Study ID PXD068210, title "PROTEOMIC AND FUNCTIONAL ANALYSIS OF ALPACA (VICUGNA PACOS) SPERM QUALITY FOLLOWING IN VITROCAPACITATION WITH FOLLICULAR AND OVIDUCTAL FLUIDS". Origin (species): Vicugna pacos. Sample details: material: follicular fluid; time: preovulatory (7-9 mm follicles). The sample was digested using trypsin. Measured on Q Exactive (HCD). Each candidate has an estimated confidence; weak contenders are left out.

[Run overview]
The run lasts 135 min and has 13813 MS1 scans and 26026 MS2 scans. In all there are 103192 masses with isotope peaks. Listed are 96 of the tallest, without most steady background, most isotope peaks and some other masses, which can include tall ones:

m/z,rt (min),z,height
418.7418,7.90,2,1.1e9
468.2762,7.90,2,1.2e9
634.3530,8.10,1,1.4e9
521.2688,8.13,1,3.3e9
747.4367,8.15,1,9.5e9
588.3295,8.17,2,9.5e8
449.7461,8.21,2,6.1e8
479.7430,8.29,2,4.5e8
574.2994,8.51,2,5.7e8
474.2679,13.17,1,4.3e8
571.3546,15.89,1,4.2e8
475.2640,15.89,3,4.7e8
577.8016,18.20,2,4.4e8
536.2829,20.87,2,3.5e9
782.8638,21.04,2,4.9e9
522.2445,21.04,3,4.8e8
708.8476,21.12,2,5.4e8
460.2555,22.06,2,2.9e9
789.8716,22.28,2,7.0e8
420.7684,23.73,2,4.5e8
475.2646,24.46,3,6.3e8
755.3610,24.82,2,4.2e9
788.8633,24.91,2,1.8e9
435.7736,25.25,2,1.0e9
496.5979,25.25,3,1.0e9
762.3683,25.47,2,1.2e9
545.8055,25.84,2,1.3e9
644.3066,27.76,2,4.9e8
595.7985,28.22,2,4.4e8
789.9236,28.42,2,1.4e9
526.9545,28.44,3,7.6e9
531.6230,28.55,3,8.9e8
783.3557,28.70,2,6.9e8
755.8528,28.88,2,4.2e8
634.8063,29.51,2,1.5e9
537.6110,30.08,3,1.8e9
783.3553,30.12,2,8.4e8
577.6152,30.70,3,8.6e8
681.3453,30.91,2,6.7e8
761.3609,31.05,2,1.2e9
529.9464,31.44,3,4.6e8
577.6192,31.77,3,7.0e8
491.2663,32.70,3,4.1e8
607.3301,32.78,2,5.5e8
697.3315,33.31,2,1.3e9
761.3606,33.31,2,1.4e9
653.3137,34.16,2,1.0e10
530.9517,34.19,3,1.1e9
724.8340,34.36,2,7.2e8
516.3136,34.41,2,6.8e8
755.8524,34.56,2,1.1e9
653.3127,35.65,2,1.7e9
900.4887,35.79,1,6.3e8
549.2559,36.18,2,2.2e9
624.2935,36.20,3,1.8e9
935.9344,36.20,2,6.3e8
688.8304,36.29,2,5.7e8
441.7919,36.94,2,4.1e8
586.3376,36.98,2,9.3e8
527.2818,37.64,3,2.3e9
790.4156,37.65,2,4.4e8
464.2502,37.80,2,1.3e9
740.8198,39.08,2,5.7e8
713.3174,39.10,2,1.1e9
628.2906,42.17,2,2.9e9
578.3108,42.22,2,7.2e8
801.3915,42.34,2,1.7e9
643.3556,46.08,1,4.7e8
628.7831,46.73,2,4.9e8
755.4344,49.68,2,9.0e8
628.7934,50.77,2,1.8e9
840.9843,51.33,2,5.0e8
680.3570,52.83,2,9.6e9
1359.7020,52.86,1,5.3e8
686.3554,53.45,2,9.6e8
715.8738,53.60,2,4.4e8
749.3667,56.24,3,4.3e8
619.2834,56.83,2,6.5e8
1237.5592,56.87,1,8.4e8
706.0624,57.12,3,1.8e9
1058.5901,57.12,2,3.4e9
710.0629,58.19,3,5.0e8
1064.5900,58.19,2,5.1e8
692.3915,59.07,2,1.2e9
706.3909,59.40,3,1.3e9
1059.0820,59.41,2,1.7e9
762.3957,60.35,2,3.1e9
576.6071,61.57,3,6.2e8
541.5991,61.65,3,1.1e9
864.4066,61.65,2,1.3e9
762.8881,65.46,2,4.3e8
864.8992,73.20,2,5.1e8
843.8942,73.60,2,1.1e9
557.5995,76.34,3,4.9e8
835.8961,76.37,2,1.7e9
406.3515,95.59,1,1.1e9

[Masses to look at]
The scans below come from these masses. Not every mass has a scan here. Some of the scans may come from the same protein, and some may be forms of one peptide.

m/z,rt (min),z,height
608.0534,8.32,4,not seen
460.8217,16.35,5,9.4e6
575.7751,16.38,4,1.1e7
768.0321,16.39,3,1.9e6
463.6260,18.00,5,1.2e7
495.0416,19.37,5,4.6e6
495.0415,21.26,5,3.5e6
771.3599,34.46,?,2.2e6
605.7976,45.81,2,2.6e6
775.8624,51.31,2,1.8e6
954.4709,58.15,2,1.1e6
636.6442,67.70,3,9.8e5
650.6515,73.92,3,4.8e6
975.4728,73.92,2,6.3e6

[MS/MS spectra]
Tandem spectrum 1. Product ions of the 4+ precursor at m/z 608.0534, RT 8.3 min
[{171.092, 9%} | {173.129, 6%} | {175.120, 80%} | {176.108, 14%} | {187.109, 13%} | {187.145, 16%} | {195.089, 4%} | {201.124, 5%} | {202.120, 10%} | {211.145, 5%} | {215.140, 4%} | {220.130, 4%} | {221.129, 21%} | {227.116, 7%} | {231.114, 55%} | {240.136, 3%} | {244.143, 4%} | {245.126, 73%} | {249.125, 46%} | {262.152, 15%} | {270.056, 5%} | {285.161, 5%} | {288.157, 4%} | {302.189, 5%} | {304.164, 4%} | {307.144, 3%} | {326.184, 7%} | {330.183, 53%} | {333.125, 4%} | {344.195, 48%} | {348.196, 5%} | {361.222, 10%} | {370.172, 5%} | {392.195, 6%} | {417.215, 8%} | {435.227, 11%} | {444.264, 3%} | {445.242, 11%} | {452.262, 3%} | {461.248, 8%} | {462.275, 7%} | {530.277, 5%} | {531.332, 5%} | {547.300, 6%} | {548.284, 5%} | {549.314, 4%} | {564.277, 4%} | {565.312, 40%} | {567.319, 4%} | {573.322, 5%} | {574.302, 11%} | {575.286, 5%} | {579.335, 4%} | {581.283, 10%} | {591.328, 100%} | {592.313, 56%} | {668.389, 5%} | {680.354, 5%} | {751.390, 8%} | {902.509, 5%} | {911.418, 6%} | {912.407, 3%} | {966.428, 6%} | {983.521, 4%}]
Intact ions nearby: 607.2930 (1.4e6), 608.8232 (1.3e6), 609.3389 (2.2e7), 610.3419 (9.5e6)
Peak assignments:
175.120 y1
262.152 y2
361.222 y3
531.332 y5
668.389 y6
902.509 y8
244.143 y2-18
245.126 y2-17
344.195 y3-17
326.184 y6-17(2+)
307.144 b6-17(2+)
Peptide matches:
#1 KSVDEAESC(+57.02)HLAQAPHHAVVSR picked at isotope +1 (unlikely)
From: Serotransferrin (LOC102544452, A0ABM5CQ71), if the peptide is right

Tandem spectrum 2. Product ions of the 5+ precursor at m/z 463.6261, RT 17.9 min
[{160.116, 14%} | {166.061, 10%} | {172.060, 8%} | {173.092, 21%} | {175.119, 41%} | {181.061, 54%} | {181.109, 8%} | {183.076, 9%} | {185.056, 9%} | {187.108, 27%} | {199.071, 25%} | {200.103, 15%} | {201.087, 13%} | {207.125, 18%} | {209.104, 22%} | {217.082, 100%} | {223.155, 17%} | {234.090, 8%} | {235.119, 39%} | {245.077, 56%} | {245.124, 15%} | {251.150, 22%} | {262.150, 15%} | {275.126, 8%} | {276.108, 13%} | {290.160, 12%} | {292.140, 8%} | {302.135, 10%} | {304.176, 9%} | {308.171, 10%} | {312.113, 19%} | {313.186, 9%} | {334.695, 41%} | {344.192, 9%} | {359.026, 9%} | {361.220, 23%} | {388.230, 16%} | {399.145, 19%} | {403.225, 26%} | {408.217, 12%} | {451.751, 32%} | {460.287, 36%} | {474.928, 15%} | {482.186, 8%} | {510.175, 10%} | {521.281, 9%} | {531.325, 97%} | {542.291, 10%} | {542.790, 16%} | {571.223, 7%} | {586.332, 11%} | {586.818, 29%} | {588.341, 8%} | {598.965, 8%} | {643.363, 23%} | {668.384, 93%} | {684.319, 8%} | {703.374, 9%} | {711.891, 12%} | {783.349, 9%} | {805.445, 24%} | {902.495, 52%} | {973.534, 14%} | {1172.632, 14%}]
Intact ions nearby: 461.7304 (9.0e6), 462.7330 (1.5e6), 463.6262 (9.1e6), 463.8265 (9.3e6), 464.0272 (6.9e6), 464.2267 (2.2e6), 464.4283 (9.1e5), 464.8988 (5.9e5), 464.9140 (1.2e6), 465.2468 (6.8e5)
Peak assignments:
175.119 y1
262.150 y2
361.220 y3
460.287 y4
531.325 y5
668.384 y6
334.695 y6(2+)
805.445 y7
403.225 y7(2+)
902.495 y8
451.751 y8(2+)
973.534 y9
1172.632 y11
586.818 y11(2+)
643.363 y12(2+)
711.891 y13(2+)
474.928 y13(3+)
187.108 b2
302.135 b3
245.124 y2-17
344.192 y3-17
542.291 y10-18(2+)
542.790 y10-17(2+)
703.374 y13-17(2+)
173.092 int(EA-28)
181.109 int(HA-28)
183.076 int(EA-18)
199.071 int(ES-18)
200.103 int(AQ)
201.087 int(EA)
207.125 int(PH-28)
209.104 int(HA)
217.082 int(ES)
223.155 int(HL-28)
235.119 int(PH)
245.077 int(DE)
251.150 int(HL)
275.126 int(HH)
308.171 int(HAV)
312.113 int(C(+71.04)H)
313.186 int(LAQ)
399.145 int(SC(+71.04)H)
Peptide matches:
#1 SVDEAESC(+71.04)HLAQAPHHAVVSR (likely)
From: Serotransferrin (LOC102544452, A0ABM5CQ71), if the peptide is right

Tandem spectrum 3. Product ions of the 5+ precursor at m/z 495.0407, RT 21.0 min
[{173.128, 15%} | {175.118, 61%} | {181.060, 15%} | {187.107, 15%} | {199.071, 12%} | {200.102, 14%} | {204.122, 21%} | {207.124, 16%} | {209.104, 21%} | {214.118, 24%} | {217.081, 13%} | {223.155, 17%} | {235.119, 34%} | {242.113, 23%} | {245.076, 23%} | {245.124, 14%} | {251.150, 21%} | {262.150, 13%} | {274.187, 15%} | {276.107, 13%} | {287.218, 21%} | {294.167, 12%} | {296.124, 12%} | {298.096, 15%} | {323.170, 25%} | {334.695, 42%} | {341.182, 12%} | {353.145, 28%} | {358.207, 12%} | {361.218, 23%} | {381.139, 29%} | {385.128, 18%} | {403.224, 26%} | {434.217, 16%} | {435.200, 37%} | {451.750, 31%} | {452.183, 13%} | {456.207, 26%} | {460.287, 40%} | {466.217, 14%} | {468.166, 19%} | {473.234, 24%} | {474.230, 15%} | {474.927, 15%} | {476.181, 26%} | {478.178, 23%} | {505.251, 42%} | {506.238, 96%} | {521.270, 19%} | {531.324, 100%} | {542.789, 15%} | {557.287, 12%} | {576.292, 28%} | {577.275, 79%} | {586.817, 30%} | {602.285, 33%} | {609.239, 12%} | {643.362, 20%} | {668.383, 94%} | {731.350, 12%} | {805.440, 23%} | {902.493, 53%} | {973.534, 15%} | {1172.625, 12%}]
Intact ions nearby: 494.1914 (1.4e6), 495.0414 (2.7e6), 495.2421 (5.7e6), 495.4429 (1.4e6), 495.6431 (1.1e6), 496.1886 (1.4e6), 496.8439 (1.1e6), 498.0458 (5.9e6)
Peak assignments:
175.118 y1
262.150 y2
361.218 y3
460.287 y4
531.324 y5
668.383 y6
334.695 y6(2+)
805.440 y7
403.224 y7(2+)
902.493 y8
451.750 y8(2+)
973.534 y9
1172.625 y11
586.817 y11(2+)
643.362 y12(2+)
474.927 y13(3+)
557.287 y15(3+)
358.207 b3
473.234 b4
245.124 y2-17
542.789 y10-17(2+)
242.113 b2-17
341.182 b3-17
456.207 b4-17
187.107 int(SV)
199.071 int(ES-18)
200.102 int(AQ)
207.124 int(PH-28)
209.104 int(HA)
217.081 int(ES)
223.155 int(HL-28)
235.119 int(PH)
245.076 int(DE)
251.150 int(HL)
298.096 int(C(+57.02)H)
385.128 int(SC(+57.02)H)
Peptide matches:
#1 (+43.01)-KSVDEAESC(+57.02)HLAQAPHHAVVSR (likely)
#2 K(+43.01)SVDEAESC(+57.02)HLAQAPHHAVVSR (unlikely)
From: Serotransferrin (LOC102544452, A0ABM5CQ71)

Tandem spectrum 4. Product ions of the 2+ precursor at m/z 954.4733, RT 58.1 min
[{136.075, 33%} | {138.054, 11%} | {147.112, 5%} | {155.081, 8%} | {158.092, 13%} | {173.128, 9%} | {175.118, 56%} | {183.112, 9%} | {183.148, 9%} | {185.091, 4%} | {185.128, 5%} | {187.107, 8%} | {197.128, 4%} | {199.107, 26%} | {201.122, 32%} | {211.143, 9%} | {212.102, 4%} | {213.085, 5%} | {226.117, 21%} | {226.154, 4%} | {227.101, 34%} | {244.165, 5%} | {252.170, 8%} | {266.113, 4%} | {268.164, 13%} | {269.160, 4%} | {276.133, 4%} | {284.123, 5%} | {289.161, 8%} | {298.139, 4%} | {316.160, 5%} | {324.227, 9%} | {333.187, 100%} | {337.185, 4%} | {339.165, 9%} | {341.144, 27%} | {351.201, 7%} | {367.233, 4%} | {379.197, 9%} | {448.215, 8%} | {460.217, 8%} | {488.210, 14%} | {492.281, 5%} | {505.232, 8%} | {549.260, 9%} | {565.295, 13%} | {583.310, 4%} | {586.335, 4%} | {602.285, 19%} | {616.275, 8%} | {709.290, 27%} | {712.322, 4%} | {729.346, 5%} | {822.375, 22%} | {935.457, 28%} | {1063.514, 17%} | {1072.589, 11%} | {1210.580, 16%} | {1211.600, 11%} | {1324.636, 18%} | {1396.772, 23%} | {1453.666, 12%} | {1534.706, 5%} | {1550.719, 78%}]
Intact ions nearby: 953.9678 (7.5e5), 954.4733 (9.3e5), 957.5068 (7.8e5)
Peak assignments:
175.118 y1
333.187 y3
448.215 y4
549.260 y5
709.290 y6
822.375 y7
935.457 y8
1063.514 y9
1210.580 y10
1324.636 y11
1453.666 y12
1550.719 y13
583.310 b5
158.092 y1-17
316.160 y3-17
565.295 b5-18
201.122 a2
199.107 int(PE-28)
226.154 int(KP)
227.101 int(PE)
276.133 int(FQ)
341.144 int(PEN)
488.210 int(PENF)
Peptide matches:
#1 DLKPENFQLLC(+57.02)TDGTR picked at isotope +1 (confident)
From: Serotransferrin (LOC102544452, A0ABM5CQ71)

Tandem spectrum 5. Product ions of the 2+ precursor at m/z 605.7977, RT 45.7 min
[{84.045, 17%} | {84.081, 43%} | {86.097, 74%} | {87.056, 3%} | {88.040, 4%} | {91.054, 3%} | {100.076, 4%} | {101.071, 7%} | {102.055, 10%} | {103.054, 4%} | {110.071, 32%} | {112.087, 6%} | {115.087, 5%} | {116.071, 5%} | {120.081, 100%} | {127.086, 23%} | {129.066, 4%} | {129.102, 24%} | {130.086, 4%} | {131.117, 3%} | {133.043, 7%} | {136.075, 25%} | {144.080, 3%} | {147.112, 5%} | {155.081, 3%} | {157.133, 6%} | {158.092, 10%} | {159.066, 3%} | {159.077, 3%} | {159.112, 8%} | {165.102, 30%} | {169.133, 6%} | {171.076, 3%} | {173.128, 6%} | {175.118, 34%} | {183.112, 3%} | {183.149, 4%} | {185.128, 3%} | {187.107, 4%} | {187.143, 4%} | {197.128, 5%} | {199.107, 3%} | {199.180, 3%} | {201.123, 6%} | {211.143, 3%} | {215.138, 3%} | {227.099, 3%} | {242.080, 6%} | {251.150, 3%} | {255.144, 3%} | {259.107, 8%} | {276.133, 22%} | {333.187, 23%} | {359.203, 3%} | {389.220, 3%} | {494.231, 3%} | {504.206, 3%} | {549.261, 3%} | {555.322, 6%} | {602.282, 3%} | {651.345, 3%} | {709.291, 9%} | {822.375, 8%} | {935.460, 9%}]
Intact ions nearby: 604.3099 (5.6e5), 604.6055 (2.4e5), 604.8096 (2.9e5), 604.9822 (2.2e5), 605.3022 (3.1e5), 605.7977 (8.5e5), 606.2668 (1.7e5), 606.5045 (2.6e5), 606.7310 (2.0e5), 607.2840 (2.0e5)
Peak assignments:
175.118 y1
333.187 y3
549.261 y5
709.291 y6
822.375 y7
935.460 y8
276.133 b2
389.220 b3
158.092 y1-17
259.107 b2-17
159.077 int(GT)
84.045 imm. Q-17
86.097 imm. L/I
88.040 imm. D
101.071 imm. Q
112.087 imm. R-17
120.081 imm. F
133.043 imm. C(cam)
Peptide matches:
#1 FQLLC(+57.02)TDGTR (confident)
From: Serotransferrin (LOC102544452, A0ABM5CQ71)

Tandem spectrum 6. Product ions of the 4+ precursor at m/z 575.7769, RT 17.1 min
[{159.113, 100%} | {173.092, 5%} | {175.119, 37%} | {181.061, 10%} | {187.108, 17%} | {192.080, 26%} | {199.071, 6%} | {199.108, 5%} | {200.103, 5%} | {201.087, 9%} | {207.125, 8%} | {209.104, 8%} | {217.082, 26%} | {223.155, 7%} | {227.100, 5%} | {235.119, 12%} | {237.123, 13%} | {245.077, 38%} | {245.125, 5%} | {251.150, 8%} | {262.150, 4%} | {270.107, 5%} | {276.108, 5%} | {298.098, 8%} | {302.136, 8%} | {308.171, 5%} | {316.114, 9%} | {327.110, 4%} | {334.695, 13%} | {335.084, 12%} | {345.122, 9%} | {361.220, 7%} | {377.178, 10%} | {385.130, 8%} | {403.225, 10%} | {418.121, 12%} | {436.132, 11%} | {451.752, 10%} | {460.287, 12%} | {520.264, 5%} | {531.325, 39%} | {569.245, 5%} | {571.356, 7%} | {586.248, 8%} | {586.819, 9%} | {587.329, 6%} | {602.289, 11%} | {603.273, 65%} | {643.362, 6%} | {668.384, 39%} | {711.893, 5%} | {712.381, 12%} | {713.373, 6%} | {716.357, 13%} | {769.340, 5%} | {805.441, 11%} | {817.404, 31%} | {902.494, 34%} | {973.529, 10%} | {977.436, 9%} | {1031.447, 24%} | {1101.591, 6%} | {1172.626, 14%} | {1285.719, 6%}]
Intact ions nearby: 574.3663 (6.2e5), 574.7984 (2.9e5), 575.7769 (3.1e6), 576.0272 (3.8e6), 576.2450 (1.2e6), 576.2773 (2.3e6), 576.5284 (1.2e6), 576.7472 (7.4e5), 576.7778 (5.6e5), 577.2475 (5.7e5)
Peak assignments:
175.119 y1
262.150 y2
361.220 y3
460.287 y4
531.325 y5
668.384 y6
334.695 y6(2+)
805.441 y7
403.225 y7(2+)
902.494 y8
451.752 y8(2+)
973.529 y9
1101.591 y10
1172.626 y11
586.819 y11(2+)
1285.719 y12
643.362 y12(2+)
711.893 y13(2+)
187.108 b2
302.136 b3
245.125 y2-17
159.113 a2
173.092 int(EA-28)
199.071 int(ES-18)
200.103 int(AQ)
201.087 int(EA)
207.125 int(PH-28)
209.104 int(HA)
217.082 int(ES)
223.155 int(HL-28)
235.119 int(PH)
245.077 int(DE)
251.150 int(HL)
298.098 int(C(+57.02)H)
308.171 int(HAV)
316.114 int(DEA)
385.130 int(SC(+57.02)H)
Peptide matches:
#1 SVDEAESC(+57.02)HLAQAPHHAVVSR (confident)
From: Serotransferrin (LOC102544452, A0ABM5CQ71)

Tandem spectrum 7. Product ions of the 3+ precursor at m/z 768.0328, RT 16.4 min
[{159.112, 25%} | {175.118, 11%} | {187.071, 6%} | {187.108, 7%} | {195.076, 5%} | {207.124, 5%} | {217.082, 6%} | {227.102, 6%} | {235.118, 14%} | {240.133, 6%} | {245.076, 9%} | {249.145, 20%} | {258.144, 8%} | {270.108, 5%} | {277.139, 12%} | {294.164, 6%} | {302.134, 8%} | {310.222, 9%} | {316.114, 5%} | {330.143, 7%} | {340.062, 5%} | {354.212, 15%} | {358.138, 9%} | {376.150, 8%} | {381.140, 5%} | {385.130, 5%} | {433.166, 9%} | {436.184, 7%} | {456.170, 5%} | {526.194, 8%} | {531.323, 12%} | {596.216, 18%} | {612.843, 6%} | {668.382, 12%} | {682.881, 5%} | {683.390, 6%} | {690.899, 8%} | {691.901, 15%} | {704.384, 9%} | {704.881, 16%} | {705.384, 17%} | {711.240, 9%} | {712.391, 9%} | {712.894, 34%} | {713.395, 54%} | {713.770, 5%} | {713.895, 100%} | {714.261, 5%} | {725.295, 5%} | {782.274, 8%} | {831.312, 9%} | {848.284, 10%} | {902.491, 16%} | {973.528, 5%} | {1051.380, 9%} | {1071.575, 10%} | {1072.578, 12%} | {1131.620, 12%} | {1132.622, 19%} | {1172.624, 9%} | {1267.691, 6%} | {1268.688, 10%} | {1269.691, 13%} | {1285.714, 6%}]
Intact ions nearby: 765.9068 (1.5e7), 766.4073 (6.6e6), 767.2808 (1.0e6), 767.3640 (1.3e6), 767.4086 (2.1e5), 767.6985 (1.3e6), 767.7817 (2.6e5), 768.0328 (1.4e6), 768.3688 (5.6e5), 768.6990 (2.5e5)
Peak assignments:
175.118 y1
531.323 y5
668.382 y6
902.491 y8
973.528 y9
1172.624 y11
1285.714 y12
187.108 b2
302.134 b3
1267.691 y12-18
1268.688 y12-17
159.112 a2
1269.691 y12-17 13C
Peptide matches:
#1 SVDEAESC(+57.02)HLAQAPHHAVVSR picked at isotope +2 (probable)
From: Serotransferrin (LOC102544452, A0ABM5CQ71)

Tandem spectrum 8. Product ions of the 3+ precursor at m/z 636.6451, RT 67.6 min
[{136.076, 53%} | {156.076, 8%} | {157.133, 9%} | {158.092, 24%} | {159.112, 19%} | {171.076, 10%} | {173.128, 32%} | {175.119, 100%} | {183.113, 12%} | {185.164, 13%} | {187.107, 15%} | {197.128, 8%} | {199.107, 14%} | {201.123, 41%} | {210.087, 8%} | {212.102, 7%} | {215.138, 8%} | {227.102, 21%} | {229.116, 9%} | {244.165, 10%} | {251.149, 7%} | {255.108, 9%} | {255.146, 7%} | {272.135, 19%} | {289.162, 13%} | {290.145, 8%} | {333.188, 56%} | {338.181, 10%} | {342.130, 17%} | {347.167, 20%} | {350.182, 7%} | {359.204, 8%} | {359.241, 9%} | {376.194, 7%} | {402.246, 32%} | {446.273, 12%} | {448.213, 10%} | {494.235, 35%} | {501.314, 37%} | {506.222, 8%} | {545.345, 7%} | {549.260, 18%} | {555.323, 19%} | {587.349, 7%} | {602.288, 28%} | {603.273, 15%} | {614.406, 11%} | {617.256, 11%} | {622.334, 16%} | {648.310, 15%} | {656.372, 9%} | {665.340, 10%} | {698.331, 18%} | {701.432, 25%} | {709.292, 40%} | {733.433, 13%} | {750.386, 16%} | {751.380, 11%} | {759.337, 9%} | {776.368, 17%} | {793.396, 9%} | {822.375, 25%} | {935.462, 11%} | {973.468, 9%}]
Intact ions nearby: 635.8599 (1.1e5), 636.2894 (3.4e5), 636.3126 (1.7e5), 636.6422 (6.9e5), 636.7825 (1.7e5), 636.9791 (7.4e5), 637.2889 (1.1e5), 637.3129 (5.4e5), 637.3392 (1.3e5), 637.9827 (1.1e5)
Compared with scan 5, the neutral mass is about 697.33 Da heavier. Recurring here: that scan's y1, y3, y5, y6, y7 and y8. Shifted by that mass: that scan's b2 to 973.468 (b8 here).
Peak assignments:
175.119 y1
333.188 y3
448.213 y4
549.260 y5
709.292 y6
822.375 y7
935.462 y8
776.368 y13(2+)
229.116 b2
698.331 b6
973.468 b8
158.092 y1-17
201.123 a2
342.130 int(PEN(+0.98))
617.256 int(PEN(+0.98)FQ)
Peptide matches:
#1 DLKPEN(+0.98)FQLLC(+57.02)TDGTR (probable)
#2 DLKPENFQ(+0.98)LLC(+57.02)TDGTR (unlikely)
From: Serotransferrin (LOC102544452, A0ABM5CQ71)

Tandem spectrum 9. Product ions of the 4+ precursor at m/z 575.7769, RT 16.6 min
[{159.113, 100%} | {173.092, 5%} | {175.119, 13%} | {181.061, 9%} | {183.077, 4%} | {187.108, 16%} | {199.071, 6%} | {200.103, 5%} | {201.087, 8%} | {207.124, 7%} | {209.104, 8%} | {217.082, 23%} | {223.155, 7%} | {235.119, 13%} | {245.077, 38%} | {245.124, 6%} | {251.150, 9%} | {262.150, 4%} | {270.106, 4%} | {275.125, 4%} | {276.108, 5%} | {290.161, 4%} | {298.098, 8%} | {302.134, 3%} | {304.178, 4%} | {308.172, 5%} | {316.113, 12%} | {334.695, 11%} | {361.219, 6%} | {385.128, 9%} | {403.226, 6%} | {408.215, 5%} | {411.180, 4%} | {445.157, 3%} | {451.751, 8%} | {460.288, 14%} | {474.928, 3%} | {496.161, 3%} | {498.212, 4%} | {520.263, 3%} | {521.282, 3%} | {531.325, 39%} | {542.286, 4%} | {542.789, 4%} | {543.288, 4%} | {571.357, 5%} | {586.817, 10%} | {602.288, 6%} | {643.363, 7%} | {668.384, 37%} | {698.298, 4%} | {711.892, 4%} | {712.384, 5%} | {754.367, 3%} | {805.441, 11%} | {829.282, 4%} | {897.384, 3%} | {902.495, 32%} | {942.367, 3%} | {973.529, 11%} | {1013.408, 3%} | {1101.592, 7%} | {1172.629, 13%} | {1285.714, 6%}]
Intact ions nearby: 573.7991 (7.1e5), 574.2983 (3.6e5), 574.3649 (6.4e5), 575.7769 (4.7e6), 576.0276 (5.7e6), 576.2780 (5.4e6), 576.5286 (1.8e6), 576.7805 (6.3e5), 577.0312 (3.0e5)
The same precursor as scan 6. Recurring here: that scan's y8(2+), y9, y10, y11, y11(2+), y12, y12(2+) and y13(2+).
Peak assignments:
175.119 y1
262.150 y2
361.219 y3
460.288 y4
531.325 y5
668.384 y6
334.695 y6(2+)
805.441 y7
403.226 y7(2+)
902.495 y8
451.751 y8(2+)
973.529 y9
1101.592 y10
1172.629 y11
586.817 y11(2+)
1285.714 y12
643.363 y12(2+)
711.892 y13(2+)
474.928 y13(3+)
187.108 b2
302.134 b3
245.124 y2-17
542.789 y10-17(2+)
159.113 a2
173.092 int(EA-28)
183.077 int(EA-18)
199.071 int(ES-18)
200.103 int(AQ)
201.087 int(EA)
207.124 int(PH-28)
209.104 int(HA)
217.082 int(ES)
223.155 int(HL-28)
235.119 int(PH)
245.077 int(DE)
251.150 int(HL)
275.125 int(HH)
298.098 int(C(+57.02)H)
308.172 int(HAV)
316.113 int(DEA)
385.128 int(SC(+57.02)H)
411.180 int(C(+57.02)HL)
445.157 int(DEAE)
498.212 int(SC(+57.02)HL)
542.286 int(PHHAV)
543.288 y10-17(2+) 13C
Peptide matches:
#1 SVDEAESC(+57.02)HLAQAPHHAVVSR (confident)
From: Serotransferrin (LOC102544452, A0ABM5CQ71)

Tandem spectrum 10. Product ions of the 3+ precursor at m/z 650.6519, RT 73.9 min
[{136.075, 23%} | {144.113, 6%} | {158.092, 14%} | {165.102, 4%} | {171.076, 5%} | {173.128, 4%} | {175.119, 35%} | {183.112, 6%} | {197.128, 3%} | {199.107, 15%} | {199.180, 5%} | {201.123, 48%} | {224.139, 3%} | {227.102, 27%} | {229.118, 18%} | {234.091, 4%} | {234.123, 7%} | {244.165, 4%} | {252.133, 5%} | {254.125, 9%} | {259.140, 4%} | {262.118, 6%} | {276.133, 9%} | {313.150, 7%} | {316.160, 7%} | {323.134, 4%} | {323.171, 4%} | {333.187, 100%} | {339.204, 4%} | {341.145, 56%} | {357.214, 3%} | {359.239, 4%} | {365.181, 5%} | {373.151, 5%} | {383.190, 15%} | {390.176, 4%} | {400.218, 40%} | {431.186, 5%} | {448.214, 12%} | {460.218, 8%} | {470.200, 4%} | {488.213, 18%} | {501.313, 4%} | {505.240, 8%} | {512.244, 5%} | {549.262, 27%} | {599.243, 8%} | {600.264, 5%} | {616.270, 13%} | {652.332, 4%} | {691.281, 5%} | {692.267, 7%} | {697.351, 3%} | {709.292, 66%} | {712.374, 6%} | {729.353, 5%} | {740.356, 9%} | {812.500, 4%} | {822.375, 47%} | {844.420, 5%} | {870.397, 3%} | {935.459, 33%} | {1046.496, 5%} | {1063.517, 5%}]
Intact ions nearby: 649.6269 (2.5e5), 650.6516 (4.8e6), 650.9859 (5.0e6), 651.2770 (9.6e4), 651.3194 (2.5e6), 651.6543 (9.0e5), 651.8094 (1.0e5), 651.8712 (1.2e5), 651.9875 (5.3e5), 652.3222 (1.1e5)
Against scan 8, the neutral mass is about 42.02 Da heavier. Recurring here: scan 8's b2, y1, y3, y4, y5, y6, y7 and y8. Shifted by that mass: scan 8's b6 to 740.356.
Peak assignments:
175.119 y1
333.187 y3
448.214 y4
549.262 y5
709.292 y6
822.375 y7
935.459 y8
1063.517 y9
229.118 b2
400.218 b3
740.356 b6
158.092 y1-17
259.140 y2-17
316.160 y3-17
431.186 y4-17
691.281 y6-18
692.267 y6-17
1046.496 y9-17
383.190 b3-17
870.397 b7-17
201.123 a2
199.107 int(PE-28)
227.102 int(PE)
234.123 int(NF-28)
262.118 int(NF)
276.133 int(FQ)
323.134 int(PEN-18)
341.145 int(PEN)
390.176 int(NFQ)
488.213 int(PENF)
512.244 int(K(+43.01)PEN)
616.270 int(PENFQ)
729.353 int(PENFQL)
Peptide matches:
#1 DLK(+43.01)PENFQLLC(+57.02)TDGTR (probable)
From: Serotransferrin (LOC102544452, A0ABM5CQ71)

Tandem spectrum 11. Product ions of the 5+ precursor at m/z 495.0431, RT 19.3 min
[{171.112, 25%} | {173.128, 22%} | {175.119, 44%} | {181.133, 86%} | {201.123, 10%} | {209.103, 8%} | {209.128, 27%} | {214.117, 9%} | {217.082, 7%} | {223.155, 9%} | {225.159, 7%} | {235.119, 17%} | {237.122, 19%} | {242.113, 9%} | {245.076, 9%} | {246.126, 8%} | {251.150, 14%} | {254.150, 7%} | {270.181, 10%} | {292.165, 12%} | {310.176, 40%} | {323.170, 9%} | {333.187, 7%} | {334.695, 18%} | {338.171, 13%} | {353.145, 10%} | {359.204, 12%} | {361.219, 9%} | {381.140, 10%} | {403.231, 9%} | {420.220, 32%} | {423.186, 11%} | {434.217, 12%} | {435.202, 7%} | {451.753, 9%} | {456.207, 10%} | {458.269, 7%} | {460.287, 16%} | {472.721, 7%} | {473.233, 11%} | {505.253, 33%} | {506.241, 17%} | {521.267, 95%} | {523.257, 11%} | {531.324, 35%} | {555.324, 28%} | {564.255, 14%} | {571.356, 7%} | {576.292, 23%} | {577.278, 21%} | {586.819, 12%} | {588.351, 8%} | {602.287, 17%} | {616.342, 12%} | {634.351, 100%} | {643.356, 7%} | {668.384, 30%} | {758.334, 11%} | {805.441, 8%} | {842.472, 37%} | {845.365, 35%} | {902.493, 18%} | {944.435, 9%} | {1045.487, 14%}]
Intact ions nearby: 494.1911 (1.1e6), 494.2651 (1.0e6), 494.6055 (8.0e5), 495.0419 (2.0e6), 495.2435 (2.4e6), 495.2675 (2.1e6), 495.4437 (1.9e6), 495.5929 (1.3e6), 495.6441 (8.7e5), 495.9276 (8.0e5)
Compared with scan 6, this peptide measures about 171.10 Da heavier. Recurring here: that scan's y5, y6, y6(2+), y7, y8, y8(2+), y11(2+) and y12(2+). Shifted by that mass: scan 6's b3 to 473.233 (b4 here).
Peak assignments:
175.119 y1
361.219 y3
460.287 y4
531.324 y5
668.384 y6
334.695 y6(2+)
805.441 y7
902.493 y8
451.753 y8(2+)
586.819 y11(2+)
643.356 y12(2+)
473.233 b4
237.122 b4(2+)
634.351 y12-18(2+)
242.113 b2-17
456.207 b4-17
270.181 int(AVV)
434.217 int(QAPH)
Peptide matches:
#1 K(+43.01)SVDEAESC(+57.02)HLAQAPHHAVVSR (possible)
#2 (+43.01)-KSVDEAESC(+57.02)HLAQAPHHAVVSR (unlikely)
From: Serotransferrin (LOC102544452, A0ABM5CQ71)

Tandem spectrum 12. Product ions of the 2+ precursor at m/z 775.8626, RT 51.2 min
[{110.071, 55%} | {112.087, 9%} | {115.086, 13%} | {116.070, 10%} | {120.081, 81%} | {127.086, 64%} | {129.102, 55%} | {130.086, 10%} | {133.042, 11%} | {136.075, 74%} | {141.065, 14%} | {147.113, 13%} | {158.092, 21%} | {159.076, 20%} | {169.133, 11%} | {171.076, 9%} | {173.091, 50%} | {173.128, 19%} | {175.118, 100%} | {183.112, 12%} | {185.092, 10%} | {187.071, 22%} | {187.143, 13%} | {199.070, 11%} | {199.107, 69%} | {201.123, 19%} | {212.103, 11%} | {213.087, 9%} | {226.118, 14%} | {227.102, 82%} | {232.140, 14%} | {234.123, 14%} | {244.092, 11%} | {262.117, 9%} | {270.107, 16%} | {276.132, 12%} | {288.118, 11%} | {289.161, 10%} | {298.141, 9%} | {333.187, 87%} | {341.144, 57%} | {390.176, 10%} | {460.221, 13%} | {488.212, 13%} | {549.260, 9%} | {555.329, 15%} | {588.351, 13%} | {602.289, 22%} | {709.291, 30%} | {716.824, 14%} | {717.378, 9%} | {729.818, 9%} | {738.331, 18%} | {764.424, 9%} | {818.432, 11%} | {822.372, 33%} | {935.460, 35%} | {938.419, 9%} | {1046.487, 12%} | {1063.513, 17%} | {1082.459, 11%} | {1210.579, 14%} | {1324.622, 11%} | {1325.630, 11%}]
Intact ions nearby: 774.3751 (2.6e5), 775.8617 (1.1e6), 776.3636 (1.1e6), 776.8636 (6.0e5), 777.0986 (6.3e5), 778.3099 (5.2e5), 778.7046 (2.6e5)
Compared with scan 5, the neutral mass is about 340.13 Da heavier. The peaks in common include that scan's y1, y3, y5, y6, y7 and y8.
Peak assignments:
175.118 y1
333.187 y3
549.260 y5
709.291 y6
822.372 y7
935.460 y8
1063.513 y9
1210.579 y10
1324.622 y11
227.102 b2
341.144 b3
488.212 b4
158.092 y1-17
1046.487 y9-17
199.107 a2
460.221 a4
141.065 int(GT-18)
159.076 int(GT)
234.123 int(NF-28)
244.092 int(EN)
262.117 int(NF)
276.132 int(FQ)
390.176 int(NFQ)
112.087 imm. R-17
120.081 imm. F
133.042 imm. C(cam)
1325.630 y11 13C
Peptide matches:
#1 PENFQLLC(+57.02)TDGTR (confident)
From: Serotransferrin (LOC102544452, A0ABM5CQ71)

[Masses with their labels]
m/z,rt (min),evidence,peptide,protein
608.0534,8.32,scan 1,KSVDEAESC(+57.02)HLAQAPHHAVVSR picked at isotope +1 (only a guess),"Serotransferrin (A0ABM5CQ71), if the peptide is right"
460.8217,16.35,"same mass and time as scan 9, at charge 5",SVDEAESC(+57.02)HLAQAPHHAVVSR,Serotransferrin (A0ABM5CQ71)
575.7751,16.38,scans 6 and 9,SVDEAESC(+57.02)HLAQAPHHAVVSR,Serotransferrin (A0ABM5CQ71)
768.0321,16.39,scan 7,SVDEAESC(+57.02)HLAQAPHHAVVSR picked at isotope +2,Serotransferrin (A0ABM5CQ71)
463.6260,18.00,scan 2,SVDEAESC(+71.04)HLAQAPHHAVVSR (uncertain),"Serotransferrin (A0ABM5CQ71), if the peptide is right"
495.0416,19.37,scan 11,K(+43.01)SVDEAESC(+57.02)HLAQAPHHAVVSR (site uncertain),Serotransferrin (A0ABM5CQ71)
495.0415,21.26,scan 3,(+43.01)-KSVDEAESC(+57.02)HLAQAPHHAVVSR (site uncertain),Serotransferrin (A0ABM5CQ71)
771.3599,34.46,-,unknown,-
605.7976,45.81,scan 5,FQLLC(+57.02)TDGTR,Serotransferrin (A0ABM5CQ71)
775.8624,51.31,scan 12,PENFQLLC(+57.02)TDGTR,Serotransferrin (A0ABM5CQ71)
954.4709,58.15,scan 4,DLKPENFQLLC(+57.02)TDGTR picked at isotope +1,Serotransferrin (A0ABM5CQ71)
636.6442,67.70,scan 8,DLKPEN(+0.98)FQLLC(+57.02)TDGTR (site uncertain),Serotransferrin (A0ABM5CQ71)
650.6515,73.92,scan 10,DLK(+43.01)PENFQLLC(+57.02)TDGTR,Serotransferrin (A0ABM5CQ71)
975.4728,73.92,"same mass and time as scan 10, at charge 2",DLK(+43.01)PENFQLLC(+57.02)TDGTR,Serotransferrin (A0ABM5CQ71)

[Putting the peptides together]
- Scans 3, 4, 5, 6, 7, 8, 9, 10, 11 and 12: 5 peptides of Serotransferrin (LOC102544452, A0ABM5CQ71). These scans cover residues 581-618 of its 707 residues. Scans 1 and 2 may belong here too.